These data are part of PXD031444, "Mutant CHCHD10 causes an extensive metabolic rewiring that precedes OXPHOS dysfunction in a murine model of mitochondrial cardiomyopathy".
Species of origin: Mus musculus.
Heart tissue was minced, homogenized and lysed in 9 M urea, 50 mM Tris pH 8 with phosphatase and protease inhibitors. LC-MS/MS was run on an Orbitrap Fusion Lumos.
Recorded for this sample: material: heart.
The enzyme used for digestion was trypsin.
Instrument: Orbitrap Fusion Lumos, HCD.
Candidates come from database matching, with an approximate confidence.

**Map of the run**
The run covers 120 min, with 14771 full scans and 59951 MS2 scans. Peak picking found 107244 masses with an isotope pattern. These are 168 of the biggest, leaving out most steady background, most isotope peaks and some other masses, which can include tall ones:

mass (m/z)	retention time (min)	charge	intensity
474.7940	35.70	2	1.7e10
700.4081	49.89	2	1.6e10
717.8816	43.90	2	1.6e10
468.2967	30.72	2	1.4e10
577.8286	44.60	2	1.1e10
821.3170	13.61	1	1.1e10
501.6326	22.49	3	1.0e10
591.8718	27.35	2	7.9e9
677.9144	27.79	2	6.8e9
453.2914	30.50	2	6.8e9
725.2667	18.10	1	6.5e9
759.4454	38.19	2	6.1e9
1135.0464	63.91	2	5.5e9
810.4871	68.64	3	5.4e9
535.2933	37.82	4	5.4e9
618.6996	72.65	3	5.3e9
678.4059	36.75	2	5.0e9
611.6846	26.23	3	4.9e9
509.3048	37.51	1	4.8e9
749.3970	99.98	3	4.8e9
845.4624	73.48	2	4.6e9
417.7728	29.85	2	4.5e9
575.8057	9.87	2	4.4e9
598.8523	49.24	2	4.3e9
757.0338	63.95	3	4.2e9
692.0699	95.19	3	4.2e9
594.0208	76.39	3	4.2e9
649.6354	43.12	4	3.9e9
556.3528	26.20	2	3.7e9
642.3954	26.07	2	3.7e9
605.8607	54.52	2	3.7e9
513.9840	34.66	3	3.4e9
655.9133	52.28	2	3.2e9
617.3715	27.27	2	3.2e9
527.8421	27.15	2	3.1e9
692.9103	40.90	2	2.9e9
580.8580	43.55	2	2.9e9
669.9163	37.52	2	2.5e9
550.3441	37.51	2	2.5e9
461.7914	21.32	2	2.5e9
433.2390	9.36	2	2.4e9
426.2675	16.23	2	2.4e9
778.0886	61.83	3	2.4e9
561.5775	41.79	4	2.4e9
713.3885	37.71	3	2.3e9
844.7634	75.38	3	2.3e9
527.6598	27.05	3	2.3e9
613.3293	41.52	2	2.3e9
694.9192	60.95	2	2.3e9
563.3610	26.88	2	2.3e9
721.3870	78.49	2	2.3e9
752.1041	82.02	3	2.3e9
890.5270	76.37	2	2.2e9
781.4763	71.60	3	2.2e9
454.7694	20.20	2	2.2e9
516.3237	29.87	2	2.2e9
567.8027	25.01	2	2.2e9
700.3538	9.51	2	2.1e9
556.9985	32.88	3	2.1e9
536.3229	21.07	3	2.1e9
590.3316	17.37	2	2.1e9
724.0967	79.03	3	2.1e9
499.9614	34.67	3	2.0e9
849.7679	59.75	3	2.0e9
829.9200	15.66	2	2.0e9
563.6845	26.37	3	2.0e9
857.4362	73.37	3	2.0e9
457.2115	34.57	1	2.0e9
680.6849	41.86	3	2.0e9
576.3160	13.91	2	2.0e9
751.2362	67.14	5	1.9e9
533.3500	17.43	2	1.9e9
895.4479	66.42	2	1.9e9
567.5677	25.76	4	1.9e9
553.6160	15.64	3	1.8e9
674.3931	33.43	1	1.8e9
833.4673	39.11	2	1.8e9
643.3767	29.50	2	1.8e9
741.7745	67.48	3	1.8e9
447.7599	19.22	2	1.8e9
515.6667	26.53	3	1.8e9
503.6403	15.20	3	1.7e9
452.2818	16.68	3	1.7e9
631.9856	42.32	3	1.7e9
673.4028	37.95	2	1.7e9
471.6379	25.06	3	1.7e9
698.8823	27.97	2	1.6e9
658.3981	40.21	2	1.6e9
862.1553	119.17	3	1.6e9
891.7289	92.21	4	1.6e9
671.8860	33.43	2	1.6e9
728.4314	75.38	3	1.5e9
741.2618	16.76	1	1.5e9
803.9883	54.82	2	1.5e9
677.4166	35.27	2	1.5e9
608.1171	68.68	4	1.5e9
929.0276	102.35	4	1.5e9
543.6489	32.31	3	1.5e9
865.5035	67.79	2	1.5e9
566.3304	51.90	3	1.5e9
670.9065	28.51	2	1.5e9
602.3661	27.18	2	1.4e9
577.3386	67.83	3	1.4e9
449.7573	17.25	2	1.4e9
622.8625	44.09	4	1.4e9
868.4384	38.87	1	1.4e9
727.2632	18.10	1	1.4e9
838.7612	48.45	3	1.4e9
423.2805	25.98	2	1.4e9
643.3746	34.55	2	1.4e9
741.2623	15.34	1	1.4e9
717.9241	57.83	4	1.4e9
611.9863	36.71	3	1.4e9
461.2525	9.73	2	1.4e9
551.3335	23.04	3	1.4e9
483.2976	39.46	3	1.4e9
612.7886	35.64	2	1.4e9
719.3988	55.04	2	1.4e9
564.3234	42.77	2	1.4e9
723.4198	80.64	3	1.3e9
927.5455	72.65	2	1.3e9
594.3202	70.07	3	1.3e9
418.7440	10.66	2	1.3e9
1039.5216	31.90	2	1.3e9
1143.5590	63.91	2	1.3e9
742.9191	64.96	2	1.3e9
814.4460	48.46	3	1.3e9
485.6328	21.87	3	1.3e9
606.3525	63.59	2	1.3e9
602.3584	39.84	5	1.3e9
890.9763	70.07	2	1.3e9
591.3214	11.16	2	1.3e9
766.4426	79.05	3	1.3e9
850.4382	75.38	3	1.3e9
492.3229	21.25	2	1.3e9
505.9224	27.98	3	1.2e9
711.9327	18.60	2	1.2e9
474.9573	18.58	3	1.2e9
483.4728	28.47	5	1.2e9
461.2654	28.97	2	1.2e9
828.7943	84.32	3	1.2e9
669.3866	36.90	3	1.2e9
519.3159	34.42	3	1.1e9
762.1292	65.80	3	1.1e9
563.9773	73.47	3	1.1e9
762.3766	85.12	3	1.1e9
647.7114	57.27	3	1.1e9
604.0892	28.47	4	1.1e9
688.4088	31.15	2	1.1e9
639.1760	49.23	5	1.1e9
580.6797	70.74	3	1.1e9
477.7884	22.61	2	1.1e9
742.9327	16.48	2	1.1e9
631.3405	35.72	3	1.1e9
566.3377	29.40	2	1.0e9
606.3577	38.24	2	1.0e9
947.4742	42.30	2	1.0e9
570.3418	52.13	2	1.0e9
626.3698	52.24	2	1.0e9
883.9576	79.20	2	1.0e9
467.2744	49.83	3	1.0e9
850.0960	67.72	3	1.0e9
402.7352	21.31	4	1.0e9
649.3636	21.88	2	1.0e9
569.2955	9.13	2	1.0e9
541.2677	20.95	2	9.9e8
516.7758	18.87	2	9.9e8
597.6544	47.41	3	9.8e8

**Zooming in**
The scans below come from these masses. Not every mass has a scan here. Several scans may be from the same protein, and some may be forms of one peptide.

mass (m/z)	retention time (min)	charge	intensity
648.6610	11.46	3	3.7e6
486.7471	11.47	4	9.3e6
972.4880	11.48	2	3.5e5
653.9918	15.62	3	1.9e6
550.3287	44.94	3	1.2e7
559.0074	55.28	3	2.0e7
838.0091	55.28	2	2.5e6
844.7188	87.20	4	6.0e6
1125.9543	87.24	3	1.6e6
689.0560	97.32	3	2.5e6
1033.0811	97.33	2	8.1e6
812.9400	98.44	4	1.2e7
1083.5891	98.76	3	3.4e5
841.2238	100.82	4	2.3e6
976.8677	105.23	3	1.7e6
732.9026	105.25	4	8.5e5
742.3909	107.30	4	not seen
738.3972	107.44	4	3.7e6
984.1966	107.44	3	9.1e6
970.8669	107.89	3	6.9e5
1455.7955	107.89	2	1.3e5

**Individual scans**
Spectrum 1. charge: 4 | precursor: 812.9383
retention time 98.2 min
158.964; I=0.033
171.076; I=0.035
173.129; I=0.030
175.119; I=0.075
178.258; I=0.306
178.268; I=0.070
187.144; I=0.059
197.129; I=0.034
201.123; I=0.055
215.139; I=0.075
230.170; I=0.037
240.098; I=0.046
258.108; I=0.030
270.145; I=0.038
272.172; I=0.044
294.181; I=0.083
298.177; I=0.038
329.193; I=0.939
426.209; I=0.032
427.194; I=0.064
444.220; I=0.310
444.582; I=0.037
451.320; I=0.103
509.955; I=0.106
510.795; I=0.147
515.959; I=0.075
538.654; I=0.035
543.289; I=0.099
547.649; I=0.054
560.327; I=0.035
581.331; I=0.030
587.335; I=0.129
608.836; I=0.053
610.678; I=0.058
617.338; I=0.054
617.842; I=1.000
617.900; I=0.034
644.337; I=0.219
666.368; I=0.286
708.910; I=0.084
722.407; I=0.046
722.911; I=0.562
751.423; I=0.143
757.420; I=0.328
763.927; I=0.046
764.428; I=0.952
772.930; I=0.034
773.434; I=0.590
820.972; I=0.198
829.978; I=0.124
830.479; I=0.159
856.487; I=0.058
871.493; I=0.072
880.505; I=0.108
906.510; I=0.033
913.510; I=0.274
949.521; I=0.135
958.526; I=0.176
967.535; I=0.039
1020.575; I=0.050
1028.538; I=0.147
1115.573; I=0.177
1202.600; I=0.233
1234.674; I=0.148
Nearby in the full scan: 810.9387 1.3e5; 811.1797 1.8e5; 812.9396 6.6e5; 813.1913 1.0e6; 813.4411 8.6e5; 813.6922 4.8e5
Proposed peptide: (tmtpro)-YRIPADVDPLTITSSLSSDGVLTVN(deam)GPR (prob. 99%)
Protein: Alpha-crystallin B chain (Cryab, P23927)
What each peak is: {"175.119": "y1", "272.172": "y2", "329.193": "y3", "444.220": "y4", "543.289": "y5", "644.337": "y6", "757.420": "y7", "856.487": "y8", "913.510": "y9", "1028.538": "y10", "1115.573": "y11", "1202.600": "y12", "1020.575": "b6", "510.795": "b6++", "560.327": "b7++", "1234.674": "b8", "617.842": "b8++", "666.368": "b9++", "722.911": "b10++", "773.434": "b11++", "829.978": "b12++", "880.505": "b13++", "967.535": "b15++", "426.209": "y4-H2O", "427.194": "y4-NH3", "608.836": "b8-H2O++", "764.428": "b11-H2O++", "820.972": "b12-H2O++", "871.493": "b13-H2O++", "958.526": "b15-H2O++", "173.129": "internal-SL-CO", "187.144": "internal-LT-CO", "197.129": "internal-LT-H2O", "201.123": "internal-SL", "215.139": "internal-LT", "830.479": "b12++ M+1"}

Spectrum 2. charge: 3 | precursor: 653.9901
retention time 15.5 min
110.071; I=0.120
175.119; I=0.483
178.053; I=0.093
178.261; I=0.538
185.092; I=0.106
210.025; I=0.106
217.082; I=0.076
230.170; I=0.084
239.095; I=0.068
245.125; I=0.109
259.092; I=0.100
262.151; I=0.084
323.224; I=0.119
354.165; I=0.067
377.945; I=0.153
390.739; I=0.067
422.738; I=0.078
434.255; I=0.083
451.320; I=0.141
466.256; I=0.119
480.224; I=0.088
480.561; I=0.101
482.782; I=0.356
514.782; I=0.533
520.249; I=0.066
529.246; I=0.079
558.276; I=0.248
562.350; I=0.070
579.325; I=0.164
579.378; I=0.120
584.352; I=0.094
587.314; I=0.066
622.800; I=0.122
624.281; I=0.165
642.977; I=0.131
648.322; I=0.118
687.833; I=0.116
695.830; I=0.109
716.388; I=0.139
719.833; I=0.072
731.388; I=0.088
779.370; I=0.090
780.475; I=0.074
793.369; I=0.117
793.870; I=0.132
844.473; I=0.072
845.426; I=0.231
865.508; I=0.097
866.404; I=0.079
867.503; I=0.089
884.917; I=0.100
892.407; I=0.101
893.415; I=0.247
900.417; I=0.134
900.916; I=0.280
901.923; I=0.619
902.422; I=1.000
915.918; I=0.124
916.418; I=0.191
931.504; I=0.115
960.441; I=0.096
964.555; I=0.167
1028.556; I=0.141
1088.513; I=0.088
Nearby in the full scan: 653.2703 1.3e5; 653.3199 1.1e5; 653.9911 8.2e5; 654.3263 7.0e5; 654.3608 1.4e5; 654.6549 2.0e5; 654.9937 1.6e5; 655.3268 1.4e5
Proposed peptide: (tmtpro)-H(ox)EERQDEHGFISR (prob. 70%)
Protein: Alpha-crystallin B chain (Cryab, P23927), if the peptide is right
What each peak is: {"175.119": "y1", "262.151": "y2", "579.325": "y5", "716.388": "y6", "845.426": "y7", "960.441": "y8", "1088.513": "y9", "587.314": "b2", "558.276": "b6++", "622.800": "b7++", "719.833": "b9++", "793.369": "b10++", "893.415": "b12++", "245.125": "y2-NH3", "884.917": "b12-NH3++", "648.322": "precursor-NH3+++", "110.071": "immonium H", "793.870": "b10++ M+1"}

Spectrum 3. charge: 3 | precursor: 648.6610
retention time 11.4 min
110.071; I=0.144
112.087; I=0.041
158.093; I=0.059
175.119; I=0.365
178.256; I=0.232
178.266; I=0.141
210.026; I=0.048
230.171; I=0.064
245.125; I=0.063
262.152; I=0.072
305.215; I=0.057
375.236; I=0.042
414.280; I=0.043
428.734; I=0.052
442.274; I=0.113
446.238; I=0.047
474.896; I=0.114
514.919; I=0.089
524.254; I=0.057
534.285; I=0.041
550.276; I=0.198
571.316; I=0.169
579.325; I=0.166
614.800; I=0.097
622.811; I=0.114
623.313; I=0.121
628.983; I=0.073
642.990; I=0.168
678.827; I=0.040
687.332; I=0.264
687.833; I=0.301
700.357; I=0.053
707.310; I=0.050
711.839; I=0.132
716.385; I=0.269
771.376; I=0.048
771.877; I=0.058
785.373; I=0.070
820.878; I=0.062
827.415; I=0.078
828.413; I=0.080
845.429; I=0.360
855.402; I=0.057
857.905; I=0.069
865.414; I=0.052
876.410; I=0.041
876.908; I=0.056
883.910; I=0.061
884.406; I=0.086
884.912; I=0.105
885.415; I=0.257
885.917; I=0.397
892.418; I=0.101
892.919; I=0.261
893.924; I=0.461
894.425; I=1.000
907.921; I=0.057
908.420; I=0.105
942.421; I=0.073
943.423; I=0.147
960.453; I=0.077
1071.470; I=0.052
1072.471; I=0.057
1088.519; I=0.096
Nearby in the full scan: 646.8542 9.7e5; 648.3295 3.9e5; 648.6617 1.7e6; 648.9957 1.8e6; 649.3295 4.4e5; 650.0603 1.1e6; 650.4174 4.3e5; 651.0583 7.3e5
Proposed peptide: (tmtpro)-HEERQDEHGFISR (prob. 99%)
Protein: Alpha-crystallin B chain (Cryab, P23927)
What each peak is: {"175.119": "y1", "262.152": "y2", "375.236": "y3", "579.325": "y5", "716.385": "y6", "845.429": "y7", "960.453": "y8", "1088.519": "y9", "622.811": "y10++", "687.332": "y11++", "442.274": "b1", "571.316": "b2", "700.357": "b3", "428.734": "b4++", "550.276": "b6++", "614.800": "b7++", "711.839": "b9++", "785.373": "b10++", "158.093": "y1-NH3", "245.125": "y2-NH3", "827.415": "y7-H2O", "943.423": "y8-NH3", "414.280": "a1", "642.990": "precursor-NH3+++", "110.071": "immonium H", "112.087": "immonium R-NH3", "305.215": "cleaved tag", "623.313": "y10++ M+1", "687.833": "y11++ M+1", "828.413": "y7-H2O M+1"}

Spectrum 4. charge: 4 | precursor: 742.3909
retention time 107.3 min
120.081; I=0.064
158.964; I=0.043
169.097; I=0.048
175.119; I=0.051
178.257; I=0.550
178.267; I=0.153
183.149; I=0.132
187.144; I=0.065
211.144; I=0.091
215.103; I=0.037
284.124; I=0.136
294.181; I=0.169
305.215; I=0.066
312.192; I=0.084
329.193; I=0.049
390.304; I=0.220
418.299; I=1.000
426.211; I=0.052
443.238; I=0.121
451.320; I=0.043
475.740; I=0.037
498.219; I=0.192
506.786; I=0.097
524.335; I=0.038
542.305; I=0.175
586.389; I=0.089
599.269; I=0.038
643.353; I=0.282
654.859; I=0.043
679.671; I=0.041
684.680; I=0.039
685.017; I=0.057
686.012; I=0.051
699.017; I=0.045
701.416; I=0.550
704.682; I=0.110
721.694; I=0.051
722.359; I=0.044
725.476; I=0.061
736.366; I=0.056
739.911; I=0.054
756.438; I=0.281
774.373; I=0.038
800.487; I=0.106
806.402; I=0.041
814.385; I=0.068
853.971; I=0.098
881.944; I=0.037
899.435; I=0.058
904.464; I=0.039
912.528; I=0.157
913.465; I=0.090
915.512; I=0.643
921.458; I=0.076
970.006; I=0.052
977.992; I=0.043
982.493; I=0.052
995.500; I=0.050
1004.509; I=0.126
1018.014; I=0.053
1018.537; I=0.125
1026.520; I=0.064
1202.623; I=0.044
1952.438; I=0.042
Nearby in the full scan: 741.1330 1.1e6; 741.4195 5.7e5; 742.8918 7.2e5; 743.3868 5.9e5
Proposed peptide: (tmtpro)-IPADVDPLTITSSLSSDGVLTVNGPR and a calcium ion in place of two protons (+37.947 Da), position not fixed by the fragments (prob. 90%)
Protein: Alpha-crystallin B chain (Cryab, P23927)
What each peak is: {"175.119": "y1", "329.193": "y3", "443.238": "y4", "542.305": "y5", "643.353": "y6", "756.438": "y7", "912.528": "y9", "814.385": "y16++", "921.458": "y18++", "977.992": "y19++", "1026.520": "y20++", "418.299": "b1", "586.389": "b3", "701.416": "b4", "800.487": "b5", "915.512": "b6", "426.211": "y4-NH3", "1018.014": "y20-NH3++", "390.304": "a1", "169.097": "internal-PA", "183.149": "internal-PL-CO", "211.144": "internal-PL", "215.103": "internal-DV", "284.124": "internal-PAD", "294.181": "internal-PLT-H2O", "312.192": "internal-PLT", "498.219": "internal-PADVD", "305.215": "cleaved tag"}

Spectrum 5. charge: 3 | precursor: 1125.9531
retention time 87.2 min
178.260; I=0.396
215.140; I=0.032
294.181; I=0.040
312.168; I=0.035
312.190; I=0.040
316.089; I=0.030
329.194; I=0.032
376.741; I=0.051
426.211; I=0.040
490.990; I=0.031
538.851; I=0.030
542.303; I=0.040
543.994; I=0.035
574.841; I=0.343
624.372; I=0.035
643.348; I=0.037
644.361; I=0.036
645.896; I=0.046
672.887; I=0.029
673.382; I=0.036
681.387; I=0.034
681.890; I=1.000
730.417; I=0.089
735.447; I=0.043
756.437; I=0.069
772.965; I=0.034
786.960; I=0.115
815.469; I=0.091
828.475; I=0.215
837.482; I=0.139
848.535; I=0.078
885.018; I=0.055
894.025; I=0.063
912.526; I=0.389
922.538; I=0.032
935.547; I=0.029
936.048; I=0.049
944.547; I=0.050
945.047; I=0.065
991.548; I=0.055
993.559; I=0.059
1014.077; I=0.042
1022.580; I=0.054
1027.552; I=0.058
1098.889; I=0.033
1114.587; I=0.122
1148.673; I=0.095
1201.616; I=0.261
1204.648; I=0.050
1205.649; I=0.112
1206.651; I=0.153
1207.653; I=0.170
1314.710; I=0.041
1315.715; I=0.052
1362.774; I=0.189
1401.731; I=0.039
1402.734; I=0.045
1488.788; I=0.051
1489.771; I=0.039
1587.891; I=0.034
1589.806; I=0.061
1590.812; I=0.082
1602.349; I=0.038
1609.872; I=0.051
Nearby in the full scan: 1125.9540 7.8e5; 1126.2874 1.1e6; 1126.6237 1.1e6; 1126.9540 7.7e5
Against scan 4, this peptide measures about 409.30 Da heavier. Shared peaks include that scan's y3, y5, y6, y7 and y9.
Proposed peptide: (tmtpro)-KYRIPADVDPLTITSSLSSDGVLTVNGPR (prob. 98%)
Protein: Alpha-crystallin B chain (Cryab, P23927)
What each peak is: {"329.194": "y3", "542.303": "y5", "643.348": "y6", "756.437": "y7", "912.526": "y9", "1027.552": "y10", "1114.587": "y11", "1201.616": "y12", "1314.710": "y13", "1401.731": "y14", "1589.806": "y16", "376.741": "b3++", "1148.673": "b7", "574.841": "b7++", "624.372": "b8++", "1362.774": "b9", "681.890": "b9++", "730.417": "b10++", "786.960": "b11++", "837.482": "b12++", "894.025": "b13++", "944.547": "b14++", "312.168": "y3-NH3", "426.211": "y4-NH3", "735.447": "b3-NH3", "848.535": "b4-NH3", "672.887": "b9-H2O++", "673.382": "b9-NH3++", "828.475": "b12-H2O++", "885.018": "b13-H2O++", "935.547": "b14-H2O++", "1022.580": "b16-H2O++", "215.140": "internal-LT", "294.181": "internal-PLT-H2O", "312.190": "internal-PLT", "936.048": "b14-H2O++ M+1", "945.047": "b14++ M+1", "1315.715": "y13 M+1", "1402.734": "y14 M+1", "1590.812": "y16 M+1"}

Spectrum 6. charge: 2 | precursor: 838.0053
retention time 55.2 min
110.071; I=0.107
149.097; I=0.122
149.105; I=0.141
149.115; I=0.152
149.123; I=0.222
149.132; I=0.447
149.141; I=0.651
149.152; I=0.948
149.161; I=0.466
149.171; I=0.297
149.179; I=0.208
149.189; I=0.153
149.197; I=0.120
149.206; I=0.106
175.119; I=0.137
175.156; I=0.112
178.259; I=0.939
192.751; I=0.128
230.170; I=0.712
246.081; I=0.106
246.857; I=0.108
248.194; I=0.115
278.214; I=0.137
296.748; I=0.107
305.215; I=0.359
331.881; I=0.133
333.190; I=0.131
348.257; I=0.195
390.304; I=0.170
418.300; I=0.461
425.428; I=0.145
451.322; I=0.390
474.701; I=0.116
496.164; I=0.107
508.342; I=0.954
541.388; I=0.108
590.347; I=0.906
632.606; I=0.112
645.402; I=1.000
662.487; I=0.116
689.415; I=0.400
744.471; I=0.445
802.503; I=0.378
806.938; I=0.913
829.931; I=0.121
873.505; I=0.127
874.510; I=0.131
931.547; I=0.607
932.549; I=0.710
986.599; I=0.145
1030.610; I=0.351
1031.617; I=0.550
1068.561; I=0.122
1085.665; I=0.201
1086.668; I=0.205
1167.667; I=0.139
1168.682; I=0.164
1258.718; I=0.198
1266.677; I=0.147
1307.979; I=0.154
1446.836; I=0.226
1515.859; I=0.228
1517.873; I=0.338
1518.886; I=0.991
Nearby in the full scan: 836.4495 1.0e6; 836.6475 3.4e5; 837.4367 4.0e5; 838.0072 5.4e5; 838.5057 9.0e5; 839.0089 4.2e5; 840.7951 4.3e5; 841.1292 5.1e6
Proposed peptide: (tmtpro)-LGDVIEVHGK(tmtpro) (prob. 99%)
Protein: Alpha-crystallin B chain (Cryab, P23927)
What each peak is: {"451.322": "y1", "508.342": "y2", "645.402": "y3", "744.471": "y4", "873.505": "y5", "986.599": "y6", "1085.665": "y7", "418.300": "b1", "590.347": "b3", "689.415": "b4", "802.503": "b5", "931.547": "b6", "1030.610": "b7", "1167.667": "b8", "390.304": "a1", "110.071": "immonium H", "305.215": "cleaved tag", "874.510": "y5 M+1", "932.549": "b6 M+1", "1086.668": "y7 M+1"}

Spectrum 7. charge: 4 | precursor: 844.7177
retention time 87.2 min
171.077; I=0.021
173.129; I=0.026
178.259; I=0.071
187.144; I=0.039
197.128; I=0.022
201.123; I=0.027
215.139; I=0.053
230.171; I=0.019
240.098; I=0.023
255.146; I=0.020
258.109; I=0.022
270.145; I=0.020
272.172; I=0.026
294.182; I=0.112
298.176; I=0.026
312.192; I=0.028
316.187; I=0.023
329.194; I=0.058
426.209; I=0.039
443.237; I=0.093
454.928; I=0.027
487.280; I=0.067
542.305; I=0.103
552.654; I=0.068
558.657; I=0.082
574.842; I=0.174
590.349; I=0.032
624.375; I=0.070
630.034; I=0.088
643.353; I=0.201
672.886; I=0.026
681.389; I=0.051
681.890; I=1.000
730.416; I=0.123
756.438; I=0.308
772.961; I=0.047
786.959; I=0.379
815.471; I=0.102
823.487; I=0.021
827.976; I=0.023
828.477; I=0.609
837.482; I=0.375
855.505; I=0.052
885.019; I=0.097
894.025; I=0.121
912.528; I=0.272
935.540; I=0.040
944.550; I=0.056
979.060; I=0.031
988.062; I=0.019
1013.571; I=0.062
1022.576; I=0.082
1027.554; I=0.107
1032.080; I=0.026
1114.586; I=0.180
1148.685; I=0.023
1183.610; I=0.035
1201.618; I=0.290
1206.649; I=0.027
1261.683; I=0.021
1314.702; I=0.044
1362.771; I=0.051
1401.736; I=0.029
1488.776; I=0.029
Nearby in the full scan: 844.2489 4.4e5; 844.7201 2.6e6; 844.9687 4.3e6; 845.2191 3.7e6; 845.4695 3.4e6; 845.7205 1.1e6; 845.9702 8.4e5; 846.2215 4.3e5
Same neutral mass as scan 5, in a different charge state and at about the same time. Shared peaks include scan 5's y6, y7, y9, y10, y11, y12, y13 and y14.
Proposed peptide: (tmtpro)-KYRIPADVDPLTITSSLSSDGVLTVNGPR (prob. 95%); alternatively K(tmtpro)YRIPADVDPLTITSSLSSDGVLTVNGPR (prob. 5%)
Protein: Alpha-crystallin B chain (Cryab, P23927)
What each peak is (first sequence): {"272.172": "y2", "329.194": "y3", "443.237": "y4", "542.305": "y5", "643.353": "y6", "756.438": "y7", "855.505": "y8", "912.528": "y9", "1027.554": "y10", "1114.586": "y11", "1201.618": "y12", "1314.702": "y13", "1401.736": "y14", "1488.776": "y15", "1148.685": "b7", "574.842": "b7++", "624.375": "b8++", "1362.771": "b9", "681.890": "b9++", "454.928": "b9+++", "730.416": "b10++", "487.280": "b10+++", "786.959": "b11++", "837.482": "b12++", "558.657": "b12+++", "894.025": "b13++", "944.550": "b14++", "630.034": "b14+++", "988.062": "b15++", "255.146": "y2-NH3", "426.209": "y4-NH3", "1183.610": "y12-H2O", "672.886": "b9-H2O++", "828.477": "b12-H2O++", "885.019": "b13-H2O++", "935.540": "b14-H2O++", "979.060": "b15-H2O++", "1022.576": "b16-H2O++", "173.129": "internal-SL-CO", "187.144": "internal-LT-CO", "197.128": "internal-LT-H2O", "201.123": "internal-SL", "215.139": "internal-LT", "294.182": "internal-PLT-H2O", "298.176": "internal-TIT-H2O", "312.192": "internal-PLT", "316.187": "internal-TIT"}

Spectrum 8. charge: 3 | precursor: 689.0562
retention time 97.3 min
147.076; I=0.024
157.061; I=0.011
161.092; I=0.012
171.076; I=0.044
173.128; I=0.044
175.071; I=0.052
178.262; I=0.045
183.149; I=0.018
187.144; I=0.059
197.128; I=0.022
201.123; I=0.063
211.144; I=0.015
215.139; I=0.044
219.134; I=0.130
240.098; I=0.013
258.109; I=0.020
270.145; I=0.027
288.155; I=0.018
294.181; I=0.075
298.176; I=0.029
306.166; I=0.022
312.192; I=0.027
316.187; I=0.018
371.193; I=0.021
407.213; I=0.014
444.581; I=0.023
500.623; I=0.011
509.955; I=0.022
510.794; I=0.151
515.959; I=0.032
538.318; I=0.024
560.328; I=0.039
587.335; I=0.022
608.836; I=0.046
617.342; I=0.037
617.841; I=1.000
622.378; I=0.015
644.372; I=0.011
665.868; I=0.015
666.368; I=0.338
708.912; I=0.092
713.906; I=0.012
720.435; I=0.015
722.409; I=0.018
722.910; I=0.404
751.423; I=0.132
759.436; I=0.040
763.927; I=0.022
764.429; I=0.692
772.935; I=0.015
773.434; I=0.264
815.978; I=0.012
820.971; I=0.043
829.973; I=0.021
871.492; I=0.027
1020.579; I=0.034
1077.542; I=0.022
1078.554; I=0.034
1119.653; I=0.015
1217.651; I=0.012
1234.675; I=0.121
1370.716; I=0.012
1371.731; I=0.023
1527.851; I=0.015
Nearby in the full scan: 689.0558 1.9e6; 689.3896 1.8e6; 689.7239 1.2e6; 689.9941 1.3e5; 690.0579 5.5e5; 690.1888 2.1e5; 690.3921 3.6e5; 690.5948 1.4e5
Against scan 1, the neutral mass is about 1183.58 Da lighter. Recurring here: that scan's b6++, b7++, b8, b8++, b9++, b10++, b11++ and b12++.
Proposed peptide: (tmtpro)-YRIPADVDPLTITSSL (prob. 99%)
Protein: Alpha-crystallin B chain (Cryab, P23927)
What each peak is: {"219.134": "y2", "306.166": "y3", "407.213": "y4", "1020.579": "b6", "510.794": "b6++", "1119.653": "b7", "560.328": "b7++", "1234.675": "b8", "617.841": "b8++", "666.368": "b9++", "722.910": "b10++", "773.434": "b11++", "829.973": "b12++", "201.123": "y2-H2O", "288.155": "y3-H2O", "720.435": "b3-NH3", "1217.651": "b8-NH3", "608.836": "b8-H2O++", "713.906": "b10-H2O++", "1527.851": "b11-H2O", "764.429": "b11-H2O++", "820.971": "b12-H2O++", "871.492": "b13-H2O++", "147.076": "internal-SS-CO", "157.061": "internal-SS-H2O", "175.071": "internal-SS", "183.149": "internal-IP-CO", "187.144": "internal-LT-CO", "197.128": "internal-LT-H2O", "211.144": "internal-IP", "215.139": "internal-LT", "294.181": "internal-PLT-H2O", "298.176": "internal-TIT-H2O", "312.192": "internal-PLT", "316.187": "internal-TIT"}

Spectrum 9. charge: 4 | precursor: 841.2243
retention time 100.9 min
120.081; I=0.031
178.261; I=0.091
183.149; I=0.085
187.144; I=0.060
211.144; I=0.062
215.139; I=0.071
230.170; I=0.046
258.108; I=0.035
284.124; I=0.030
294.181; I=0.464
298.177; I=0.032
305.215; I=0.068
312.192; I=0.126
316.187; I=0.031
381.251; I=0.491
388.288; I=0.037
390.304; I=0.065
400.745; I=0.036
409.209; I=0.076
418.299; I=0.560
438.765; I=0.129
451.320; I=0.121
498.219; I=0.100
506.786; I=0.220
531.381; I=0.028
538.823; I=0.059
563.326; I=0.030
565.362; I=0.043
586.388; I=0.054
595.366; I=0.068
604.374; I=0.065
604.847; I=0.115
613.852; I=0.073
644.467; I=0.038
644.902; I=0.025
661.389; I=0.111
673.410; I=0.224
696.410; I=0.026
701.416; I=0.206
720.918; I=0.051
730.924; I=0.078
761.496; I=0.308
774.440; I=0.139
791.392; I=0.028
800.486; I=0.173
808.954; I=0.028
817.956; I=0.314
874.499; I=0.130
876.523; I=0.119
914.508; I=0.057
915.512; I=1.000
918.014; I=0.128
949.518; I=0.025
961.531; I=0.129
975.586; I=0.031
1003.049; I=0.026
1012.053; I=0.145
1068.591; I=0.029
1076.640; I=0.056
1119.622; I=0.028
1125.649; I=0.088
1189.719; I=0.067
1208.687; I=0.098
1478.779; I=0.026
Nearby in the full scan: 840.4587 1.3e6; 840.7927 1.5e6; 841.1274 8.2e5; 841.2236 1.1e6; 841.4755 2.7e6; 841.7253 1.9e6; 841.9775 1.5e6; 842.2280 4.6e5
Relative to scan 4, this peptide measures about 395.33 Da heavier. The peaks in common include scan 4's b1, b3, b4, b5 and b6. Shifted by that mass, divided by the ion's charge: scan 4's y16++ to 1012.053 (y17++ here).
Proposed peptide: (tmtpro)-IPADVDPLTITSSLSSDGVLTVN(deam)GPRK(tmtpro) (prob. 99%)
Protein: Alpha-crystallin B chain (Cryab, P23927)
What each peak is: {"451.320": "y1", "761.496": "y4", "381.251": "y4++", "876.523": "y5", "438.765": "y5++", "975.586": "y6", "1076.640": "y7", "538.823": "y7++", "1189.719": "y8", "595.366": "y8++", "644.902": "y9++", "673.410": "y10++", "730.924": "y11++", "774.440": "y12++", "817.956": "y13++", "874.499": "y14++", "918.014": "y15++", "961.531": "y16++", "1012.053": "y17++", "1068.591": "y18++", "418.299": "b1", "586.388": "b3", "701.416": "b4", "800.486": "b5", "915.512": "b6", "1125.649": "b8", "808.954": "y13-H2O++", "1003.049": "y17-H2O++", "1208.687": "b9-H2O", "390.304": "a1", "183.149": "internal-PL-CO", "187.144": "internal-LT-CO", "211.144": "internal-PL", "215.139": "internal-LT", "284.124": "internal-PAD", "294.181": "internal-PLT-H2O", "298.177": "internal-TIT-H2O", "312.192": "internal-PLT", "316.187": "internal-TIT", "498.219": "internal-PADVD", "305.215": "cleaved tag"}

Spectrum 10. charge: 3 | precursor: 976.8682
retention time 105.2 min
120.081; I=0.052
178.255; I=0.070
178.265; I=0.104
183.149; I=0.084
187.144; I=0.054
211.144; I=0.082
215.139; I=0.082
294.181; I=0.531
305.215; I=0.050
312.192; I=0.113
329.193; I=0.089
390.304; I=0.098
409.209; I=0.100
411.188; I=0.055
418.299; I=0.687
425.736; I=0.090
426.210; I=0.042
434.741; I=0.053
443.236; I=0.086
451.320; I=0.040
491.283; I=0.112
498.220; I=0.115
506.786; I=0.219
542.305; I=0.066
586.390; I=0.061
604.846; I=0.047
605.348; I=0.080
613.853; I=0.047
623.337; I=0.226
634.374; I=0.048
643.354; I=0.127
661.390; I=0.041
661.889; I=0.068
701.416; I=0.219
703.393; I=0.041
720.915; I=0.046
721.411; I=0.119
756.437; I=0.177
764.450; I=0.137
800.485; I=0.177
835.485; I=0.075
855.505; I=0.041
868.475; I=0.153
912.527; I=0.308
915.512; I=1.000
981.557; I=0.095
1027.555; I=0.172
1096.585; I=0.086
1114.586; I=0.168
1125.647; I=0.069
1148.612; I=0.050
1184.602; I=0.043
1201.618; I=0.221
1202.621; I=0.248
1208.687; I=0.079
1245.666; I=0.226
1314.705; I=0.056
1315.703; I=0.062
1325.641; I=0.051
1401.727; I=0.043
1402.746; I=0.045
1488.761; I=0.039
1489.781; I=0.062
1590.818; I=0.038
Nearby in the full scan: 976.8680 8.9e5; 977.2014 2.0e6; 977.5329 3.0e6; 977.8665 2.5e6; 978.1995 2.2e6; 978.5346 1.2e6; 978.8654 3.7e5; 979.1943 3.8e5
Against scan 4, this peptide measures about 37.95 Da lighter. Shared peaks include scan 4's b5, b6, y3, y4, y5, y6, y7 and y9.
Proposed peptide: (tmtpro)-IPADVDPLTITSSLSSDGVLTVNGPR (prob. 99%)
Protein: Alpha-crystallin B chain (Cryab, P23927)
What each peak is: {"329.193": "y3", "443.236": "y4", "542.305": "y5", "643.354": "y6", "756.437": "y7", "855.505": "y8", "912.527": "y9", "1027.555": "y10", "1114.586": "y11", "1201.618": "y12", "1314.705": "y13", "1401.727": "y14", "1488.761": "y15", "418.299": "b1", "586.390": "b3", "701.416": "b4", "800.485": "b5", "915.512": "b6", "1125.647": "b8", "426.210": "y4-NH3", "1096.585": "y11-H2O", "1184.602": "y12-NH3", "1208.687": "b9-H2O", "390.304": "a1", "183.149": "internal-PL-CO", "187.144": "internal-LT-CO", "211.144": "internal-PL", "215.139": "internal-LT", "294.181": "internal-PLT-H2O", "312.192": "internal-PLT", "498.220": "internal-PADVD", "305.215": "cleaved tag", "1202.621": "y12 M+1", "1315.703": "y13 M+1"}

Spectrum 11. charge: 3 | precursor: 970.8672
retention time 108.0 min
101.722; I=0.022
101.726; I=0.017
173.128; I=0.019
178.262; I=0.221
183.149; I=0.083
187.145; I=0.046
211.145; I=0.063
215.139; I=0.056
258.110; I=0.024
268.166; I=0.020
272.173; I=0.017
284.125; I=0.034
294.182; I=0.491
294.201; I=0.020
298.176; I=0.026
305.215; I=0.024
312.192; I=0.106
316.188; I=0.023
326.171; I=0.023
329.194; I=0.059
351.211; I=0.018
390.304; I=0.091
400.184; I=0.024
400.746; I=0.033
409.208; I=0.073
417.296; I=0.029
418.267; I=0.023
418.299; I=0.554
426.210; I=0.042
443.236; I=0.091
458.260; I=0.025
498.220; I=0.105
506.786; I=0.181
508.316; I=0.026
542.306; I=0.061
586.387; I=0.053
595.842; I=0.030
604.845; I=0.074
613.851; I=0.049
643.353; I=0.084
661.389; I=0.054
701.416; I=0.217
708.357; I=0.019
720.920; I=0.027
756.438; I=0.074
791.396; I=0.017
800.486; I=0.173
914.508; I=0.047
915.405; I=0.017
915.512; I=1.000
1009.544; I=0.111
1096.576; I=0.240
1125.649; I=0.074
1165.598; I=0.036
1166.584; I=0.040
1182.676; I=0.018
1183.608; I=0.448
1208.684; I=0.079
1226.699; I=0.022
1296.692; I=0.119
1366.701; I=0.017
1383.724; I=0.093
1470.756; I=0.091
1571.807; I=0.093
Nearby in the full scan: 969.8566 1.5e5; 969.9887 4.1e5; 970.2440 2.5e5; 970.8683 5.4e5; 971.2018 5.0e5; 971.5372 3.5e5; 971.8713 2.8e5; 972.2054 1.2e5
Compared with scan 10, this peptide measures about 18.00 Da lighter. Recurring here: scan 10's b5, b6, b8, y3, y4, y5, y6 and y7. Shifted by that mass: scan 10's y10 to 1009.544, y11 to 1096.576, y12 to 1183.608, y13 to 1296.692, y14 to 1383.724.
Proposed peptide: (tmtpro)-IPADVDPLTITSSLSSD(-h2o)GVLTVNGPR (prob. 85%)
Protein: Alpha-crystallin B chain (Cryab, P23927)
What each peak is: {"272.173": "y2", "329.194": "y3", "443.236": "y4", "542.306": "y5", "643.353": "y6", "756.438": "y7", "1009.544": "y10", "1096.576": "y11", "1183.608": "y12", "1296.692": "y13", "1383.724": "y14", "1470.756": "y15", "1571.807": "y16", "418.299": "b1", "586.387": "b3", "701.416": "b4", "800.486": "b5", "915.512": "b6", "1125.649": "b8", "1226.699": "b9", "426.210": "y4-NH3", "1165.598": "y12-H2O", "1166.584": "y12-NH3", "1366.701": "y14-NH3", "1208.684": "b9-H2O", "390.304": "a1", "183.149": "internal-PL-CO", "187.145": "internal-LT-CO", "211.145": "internal-PL", "215.139": "internal-LT", "284.125": "internal-PAD", "294.182": "internal-PLT-H2O", "298.176": "internal-TIT-H2O", "312.192": "internal-PLT", "316.188": "internal-TIT", "326.171": "internal-DPL", "498.220": "internal-PADVD", "305.215": "cleaved tag"}

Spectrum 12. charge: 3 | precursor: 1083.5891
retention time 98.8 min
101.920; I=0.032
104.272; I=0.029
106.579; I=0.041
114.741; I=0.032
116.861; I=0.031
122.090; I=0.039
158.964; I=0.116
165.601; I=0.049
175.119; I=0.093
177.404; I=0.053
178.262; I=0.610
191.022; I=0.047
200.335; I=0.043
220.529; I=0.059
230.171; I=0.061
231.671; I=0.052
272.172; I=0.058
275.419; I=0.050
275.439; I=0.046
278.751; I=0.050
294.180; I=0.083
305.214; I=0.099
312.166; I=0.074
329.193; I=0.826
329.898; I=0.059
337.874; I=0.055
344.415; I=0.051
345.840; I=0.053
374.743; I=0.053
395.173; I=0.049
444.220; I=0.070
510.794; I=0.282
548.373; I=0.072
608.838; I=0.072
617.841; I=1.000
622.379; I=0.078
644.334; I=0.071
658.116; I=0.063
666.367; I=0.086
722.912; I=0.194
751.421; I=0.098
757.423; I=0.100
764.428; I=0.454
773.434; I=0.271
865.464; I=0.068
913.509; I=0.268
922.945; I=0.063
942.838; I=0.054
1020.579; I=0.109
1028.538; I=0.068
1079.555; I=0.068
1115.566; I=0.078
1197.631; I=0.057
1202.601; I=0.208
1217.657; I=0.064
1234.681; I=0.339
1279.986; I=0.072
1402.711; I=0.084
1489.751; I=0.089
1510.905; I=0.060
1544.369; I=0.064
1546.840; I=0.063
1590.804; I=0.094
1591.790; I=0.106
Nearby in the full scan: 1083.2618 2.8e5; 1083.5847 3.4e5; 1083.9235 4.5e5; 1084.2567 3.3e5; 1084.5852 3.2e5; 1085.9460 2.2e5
Same neutral mass as scan 1, at another charge. Shared peaks include scan 1's y3, y4, y6, y7, y9, y10, y11 and y12.
Proposed peptide: (tmtpro)-YRIPADVDPLTITSSLSSDGVLTVN(deam)GPR (prob. 99%)
Protein: Alpha-crystallin B chain (Cryab, P23927)
What each peak is: {"175.119": "y1", "272.172": "y2", "329.193": "y3", "444.220": "y4", "644.334": "y6", "757.423": "y7", "913.509": "y9", "1028.538": "y10", "1115.566": "y11", "1202.601": "y12", "1402.711": "y14", "1489.751": "y15", "1590.804": "y16", "1020.579": "b6", "510.794": "b6++", "1234.681": "b8", "617.841": "b8++", "666.367": "b9++", "722.912": "b10++", "773.434": "b11++", "312.166": "y3-NH3", "1217.657": "b8-NH3", "608.838": "b8-H2O++", "764.428": "b11-H2O++", "305.214": "cleaved tag"}

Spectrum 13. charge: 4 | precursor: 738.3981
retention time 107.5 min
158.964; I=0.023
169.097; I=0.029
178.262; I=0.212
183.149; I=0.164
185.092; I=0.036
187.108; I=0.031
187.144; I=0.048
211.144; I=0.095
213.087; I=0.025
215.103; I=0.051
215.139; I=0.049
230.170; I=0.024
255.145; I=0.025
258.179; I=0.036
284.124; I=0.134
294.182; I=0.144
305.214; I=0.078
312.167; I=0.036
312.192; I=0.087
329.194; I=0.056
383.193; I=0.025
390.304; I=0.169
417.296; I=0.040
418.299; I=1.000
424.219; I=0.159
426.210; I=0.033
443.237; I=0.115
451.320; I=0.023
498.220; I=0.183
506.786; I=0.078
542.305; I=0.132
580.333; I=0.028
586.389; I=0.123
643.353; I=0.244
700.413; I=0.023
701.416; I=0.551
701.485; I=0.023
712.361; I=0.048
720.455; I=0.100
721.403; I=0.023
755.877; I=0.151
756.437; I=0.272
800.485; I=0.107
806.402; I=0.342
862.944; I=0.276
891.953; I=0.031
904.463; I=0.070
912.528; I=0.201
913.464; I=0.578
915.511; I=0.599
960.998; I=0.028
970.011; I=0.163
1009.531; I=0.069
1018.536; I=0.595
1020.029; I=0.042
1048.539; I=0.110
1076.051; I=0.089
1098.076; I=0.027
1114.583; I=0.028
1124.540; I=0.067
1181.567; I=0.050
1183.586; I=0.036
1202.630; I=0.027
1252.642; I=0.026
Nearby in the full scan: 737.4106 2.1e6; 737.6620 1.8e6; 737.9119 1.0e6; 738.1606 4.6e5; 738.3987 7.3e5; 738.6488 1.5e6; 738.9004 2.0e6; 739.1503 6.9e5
Compared with scan 10, the neutral mass is about 21.98 Da heavier. Shared peaks include scan 10's b5, b6, y3, y4, y5, y6, y7 and y9.
Proposed peptide: (tmtpro)-IPADVDPLTITSSLSSDGVLTVNGPR with a sodium ion in place of a proton (+21.982 Da) (unlocalised) (prob. 90%)
Protein: Alpha-crystallin B chain (Cryab, P23927)
What each peak is: {"329.194": "y3", "443.237": "y4", "542.305": "y5", "643.353": "y6", "756.437": "y7", "912.528": "y9", "712.361": "y14++", "755.877": "y15++", "806.402": "y16++", "862.944": "y17++", "913.464": "y18++", "970.011": "y19++", "1018.536": "y20++", "1076.051": "y21++", "418.299": "b1", "586.389": "b3", "701.416": "b4", "800.485": "b5", "915.511": "b6", "255.145": "y2-NH3", "312.167": "y3-NH3", "426.210": "y4-NH3", "904.463": "y18-H2O++", "960.998": "y19-H2O++", "1009.531": "y20-H2O++", "390.304": "a1", "169.097": "internal-PA", "183.149": "internal-PL-CO", "185.092": "internal-DP-CO", "187.108": "internal-DV-CO", "187.144": "internal-LT-CO", "211.144": "internal-PL", "213.087": "internal-DP", "215.103": "internal-DV", "215.139": "internal-LT", "284.124": "internal-PAD", "294.182": "internal-PLT-H2O", "312.192": "internal-PLT", "383.193": "internal-PADV", "498.220": "internal-PADVD", "305.214": "cleaved tag"}

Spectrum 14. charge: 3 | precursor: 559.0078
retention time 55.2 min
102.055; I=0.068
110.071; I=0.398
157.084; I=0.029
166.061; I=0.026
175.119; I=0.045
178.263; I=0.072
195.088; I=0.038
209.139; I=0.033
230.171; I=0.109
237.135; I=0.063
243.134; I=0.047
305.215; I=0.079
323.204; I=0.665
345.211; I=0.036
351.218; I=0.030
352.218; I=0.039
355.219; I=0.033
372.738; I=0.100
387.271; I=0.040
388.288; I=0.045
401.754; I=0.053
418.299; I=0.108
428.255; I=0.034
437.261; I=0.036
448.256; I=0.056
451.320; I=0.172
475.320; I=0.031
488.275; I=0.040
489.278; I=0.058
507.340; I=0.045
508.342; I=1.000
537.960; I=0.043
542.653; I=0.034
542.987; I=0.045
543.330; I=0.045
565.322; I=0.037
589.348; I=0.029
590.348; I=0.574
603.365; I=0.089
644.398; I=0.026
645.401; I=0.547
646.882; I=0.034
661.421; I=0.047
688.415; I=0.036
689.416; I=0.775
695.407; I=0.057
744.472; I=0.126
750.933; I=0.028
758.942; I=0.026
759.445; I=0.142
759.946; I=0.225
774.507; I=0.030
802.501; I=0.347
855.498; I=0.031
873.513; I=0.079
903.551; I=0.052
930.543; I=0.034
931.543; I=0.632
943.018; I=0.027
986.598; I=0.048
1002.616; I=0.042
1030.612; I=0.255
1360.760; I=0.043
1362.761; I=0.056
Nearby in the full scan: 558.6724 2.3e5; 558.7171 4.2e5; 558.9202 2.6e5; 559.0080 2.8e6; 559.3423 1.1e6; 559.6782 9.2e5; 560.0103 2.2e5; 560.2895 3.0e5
The same neutral mass as scan 6, in a different charge state and at about the same time. Shared peaks include that scan's b6, b7, y1, y2, y3, y4, y5 and y6.
Proposed peptide: (tmtpro)-LGDVIEVHGK(tmtpro) (prob. 99%)
Protein: Alpha-crystallin B chain (Cryab, P23927)
What each peak is: {"451.320": "y1", "508.342": "y2", "645.401": "y3", "323.204": "y3++", "744.472": "y4", "372.738": "y4++", "873.513": "y5", "437.261": "y5++", "986.598": "y6", "418.299": "b1", "475.320": "b2", "590.348": "b3", "689.416": "b4", "802.501": "b5", "931.543": "b6", "1030.612": "b7", "855.498": "y5-H2O", "428.255": "y5-H2O++", "661.421": "a4", "774.507": "a5", "903.551": "a6", "1002.616": "a7", "195.088": "internal-HG", "209.139": "internal-VH-CO", "237.135": "internal-VH", "243.134": "internal-IE", "102.055": "immonium E", "110.071": "immonium H", "305.215": "cleaved tag"}

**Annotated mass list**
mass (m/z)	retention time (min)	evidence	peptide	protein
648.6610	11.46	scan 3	(tmtpro)-HEERQDEHGFISR	Cryab
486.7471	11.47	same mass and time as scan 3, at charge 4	(tmtpro)-HEERQDEHGFISR	Cryab
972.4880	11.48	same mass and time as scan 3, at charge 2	(tmtpro)-HEERQDEHGFISR	Cryab
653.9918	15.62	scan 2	(tmtpro)-H(ox)EERQDEHGFISR (uncertain)	Cryab, if the peptide is right
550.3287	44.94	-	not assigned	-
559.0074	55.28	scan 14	(tmtpro)-LGDVIEVHGK(tmtpro)	Cryab
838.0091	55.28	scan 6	(tmtpro)-LGDVIEVHGK(tmtpro)	Cryab
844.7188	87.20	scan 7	(tmtpro)-KYRIPADVDPLTITSSLSSDGVLTVNGPR (site uncertain)	Cryab
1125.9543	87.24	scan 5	(tmtpro)-KYRIPADVDPLTITSSLSSDGVLTVNGPR	Cryab
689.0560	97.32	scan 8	(tmtpro)-YRIPADVDPLTITSSL	Cryab
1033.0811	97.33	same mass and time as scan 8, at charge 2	(tmtpro)-YRIPADVDPLTITSSL	Cryab
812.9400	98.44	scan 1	(tmtpro)-YRIPADVDPLTITSSLSSDGVLTVN(deam)GPR	Cryab
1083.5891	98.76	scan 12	(tmtpro)-YRIPADVDPLTITSSLSSDGVLTVN(deam)GPR	Cryab
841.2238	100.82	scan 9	(tmtpro)-IPADVDPLTITSSLSSDGVLTVN(deam)GPRK(tmtpro)	Cryab
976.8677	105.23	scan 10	(tmtpro)-IPADVDPLTITSSLSSDGVLTVNGPR	Cryab
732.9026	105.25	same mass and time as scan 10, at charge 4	(tmtpro)-IPADVDPLTITSSLSSDGVLTVNGPR	Cryab
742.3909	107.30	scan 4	(tmtpro)-IPADVDPLTITSSLSSDGVLTVNGPR plus a calcium ion in place of two protons (+37.947 Da), site not determined	Cryab
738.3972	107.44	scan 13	(tmtpro)-IPADVDPLTITSSLSSDGVLTVNGPR with a sodium ion in place of a proton (+21.982 Da); the site is not settled	Cryab
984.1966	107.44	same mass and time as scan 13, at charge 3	(tmtpro)-IPADVDPLTITSSLSSDGVLTVNGPR with a sodium ion in place of a proton (+21.982 Da) (unlocalised)	Cryab
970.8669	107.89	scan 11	(tmtpro)-IPADVDPLTITSSLSSD(-h2o)GVLTVNGPR	Cryab
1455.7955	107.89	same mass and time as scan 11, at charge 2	(tmtpro)-IPADVDPLTITSSLSSD(-h2o)GVLTVNGPR	Cryab

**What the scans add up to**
- Scans 1, 3, 4, 5, 6, 7, 8, 9, 10, 11, 12, 13 and 14: 7 peptides of Alpha-crystallin B chain (Cryab, P23927). These scans cover residues 94-116 and 121-150 of its 175 residues. Scan 2 may belong here too.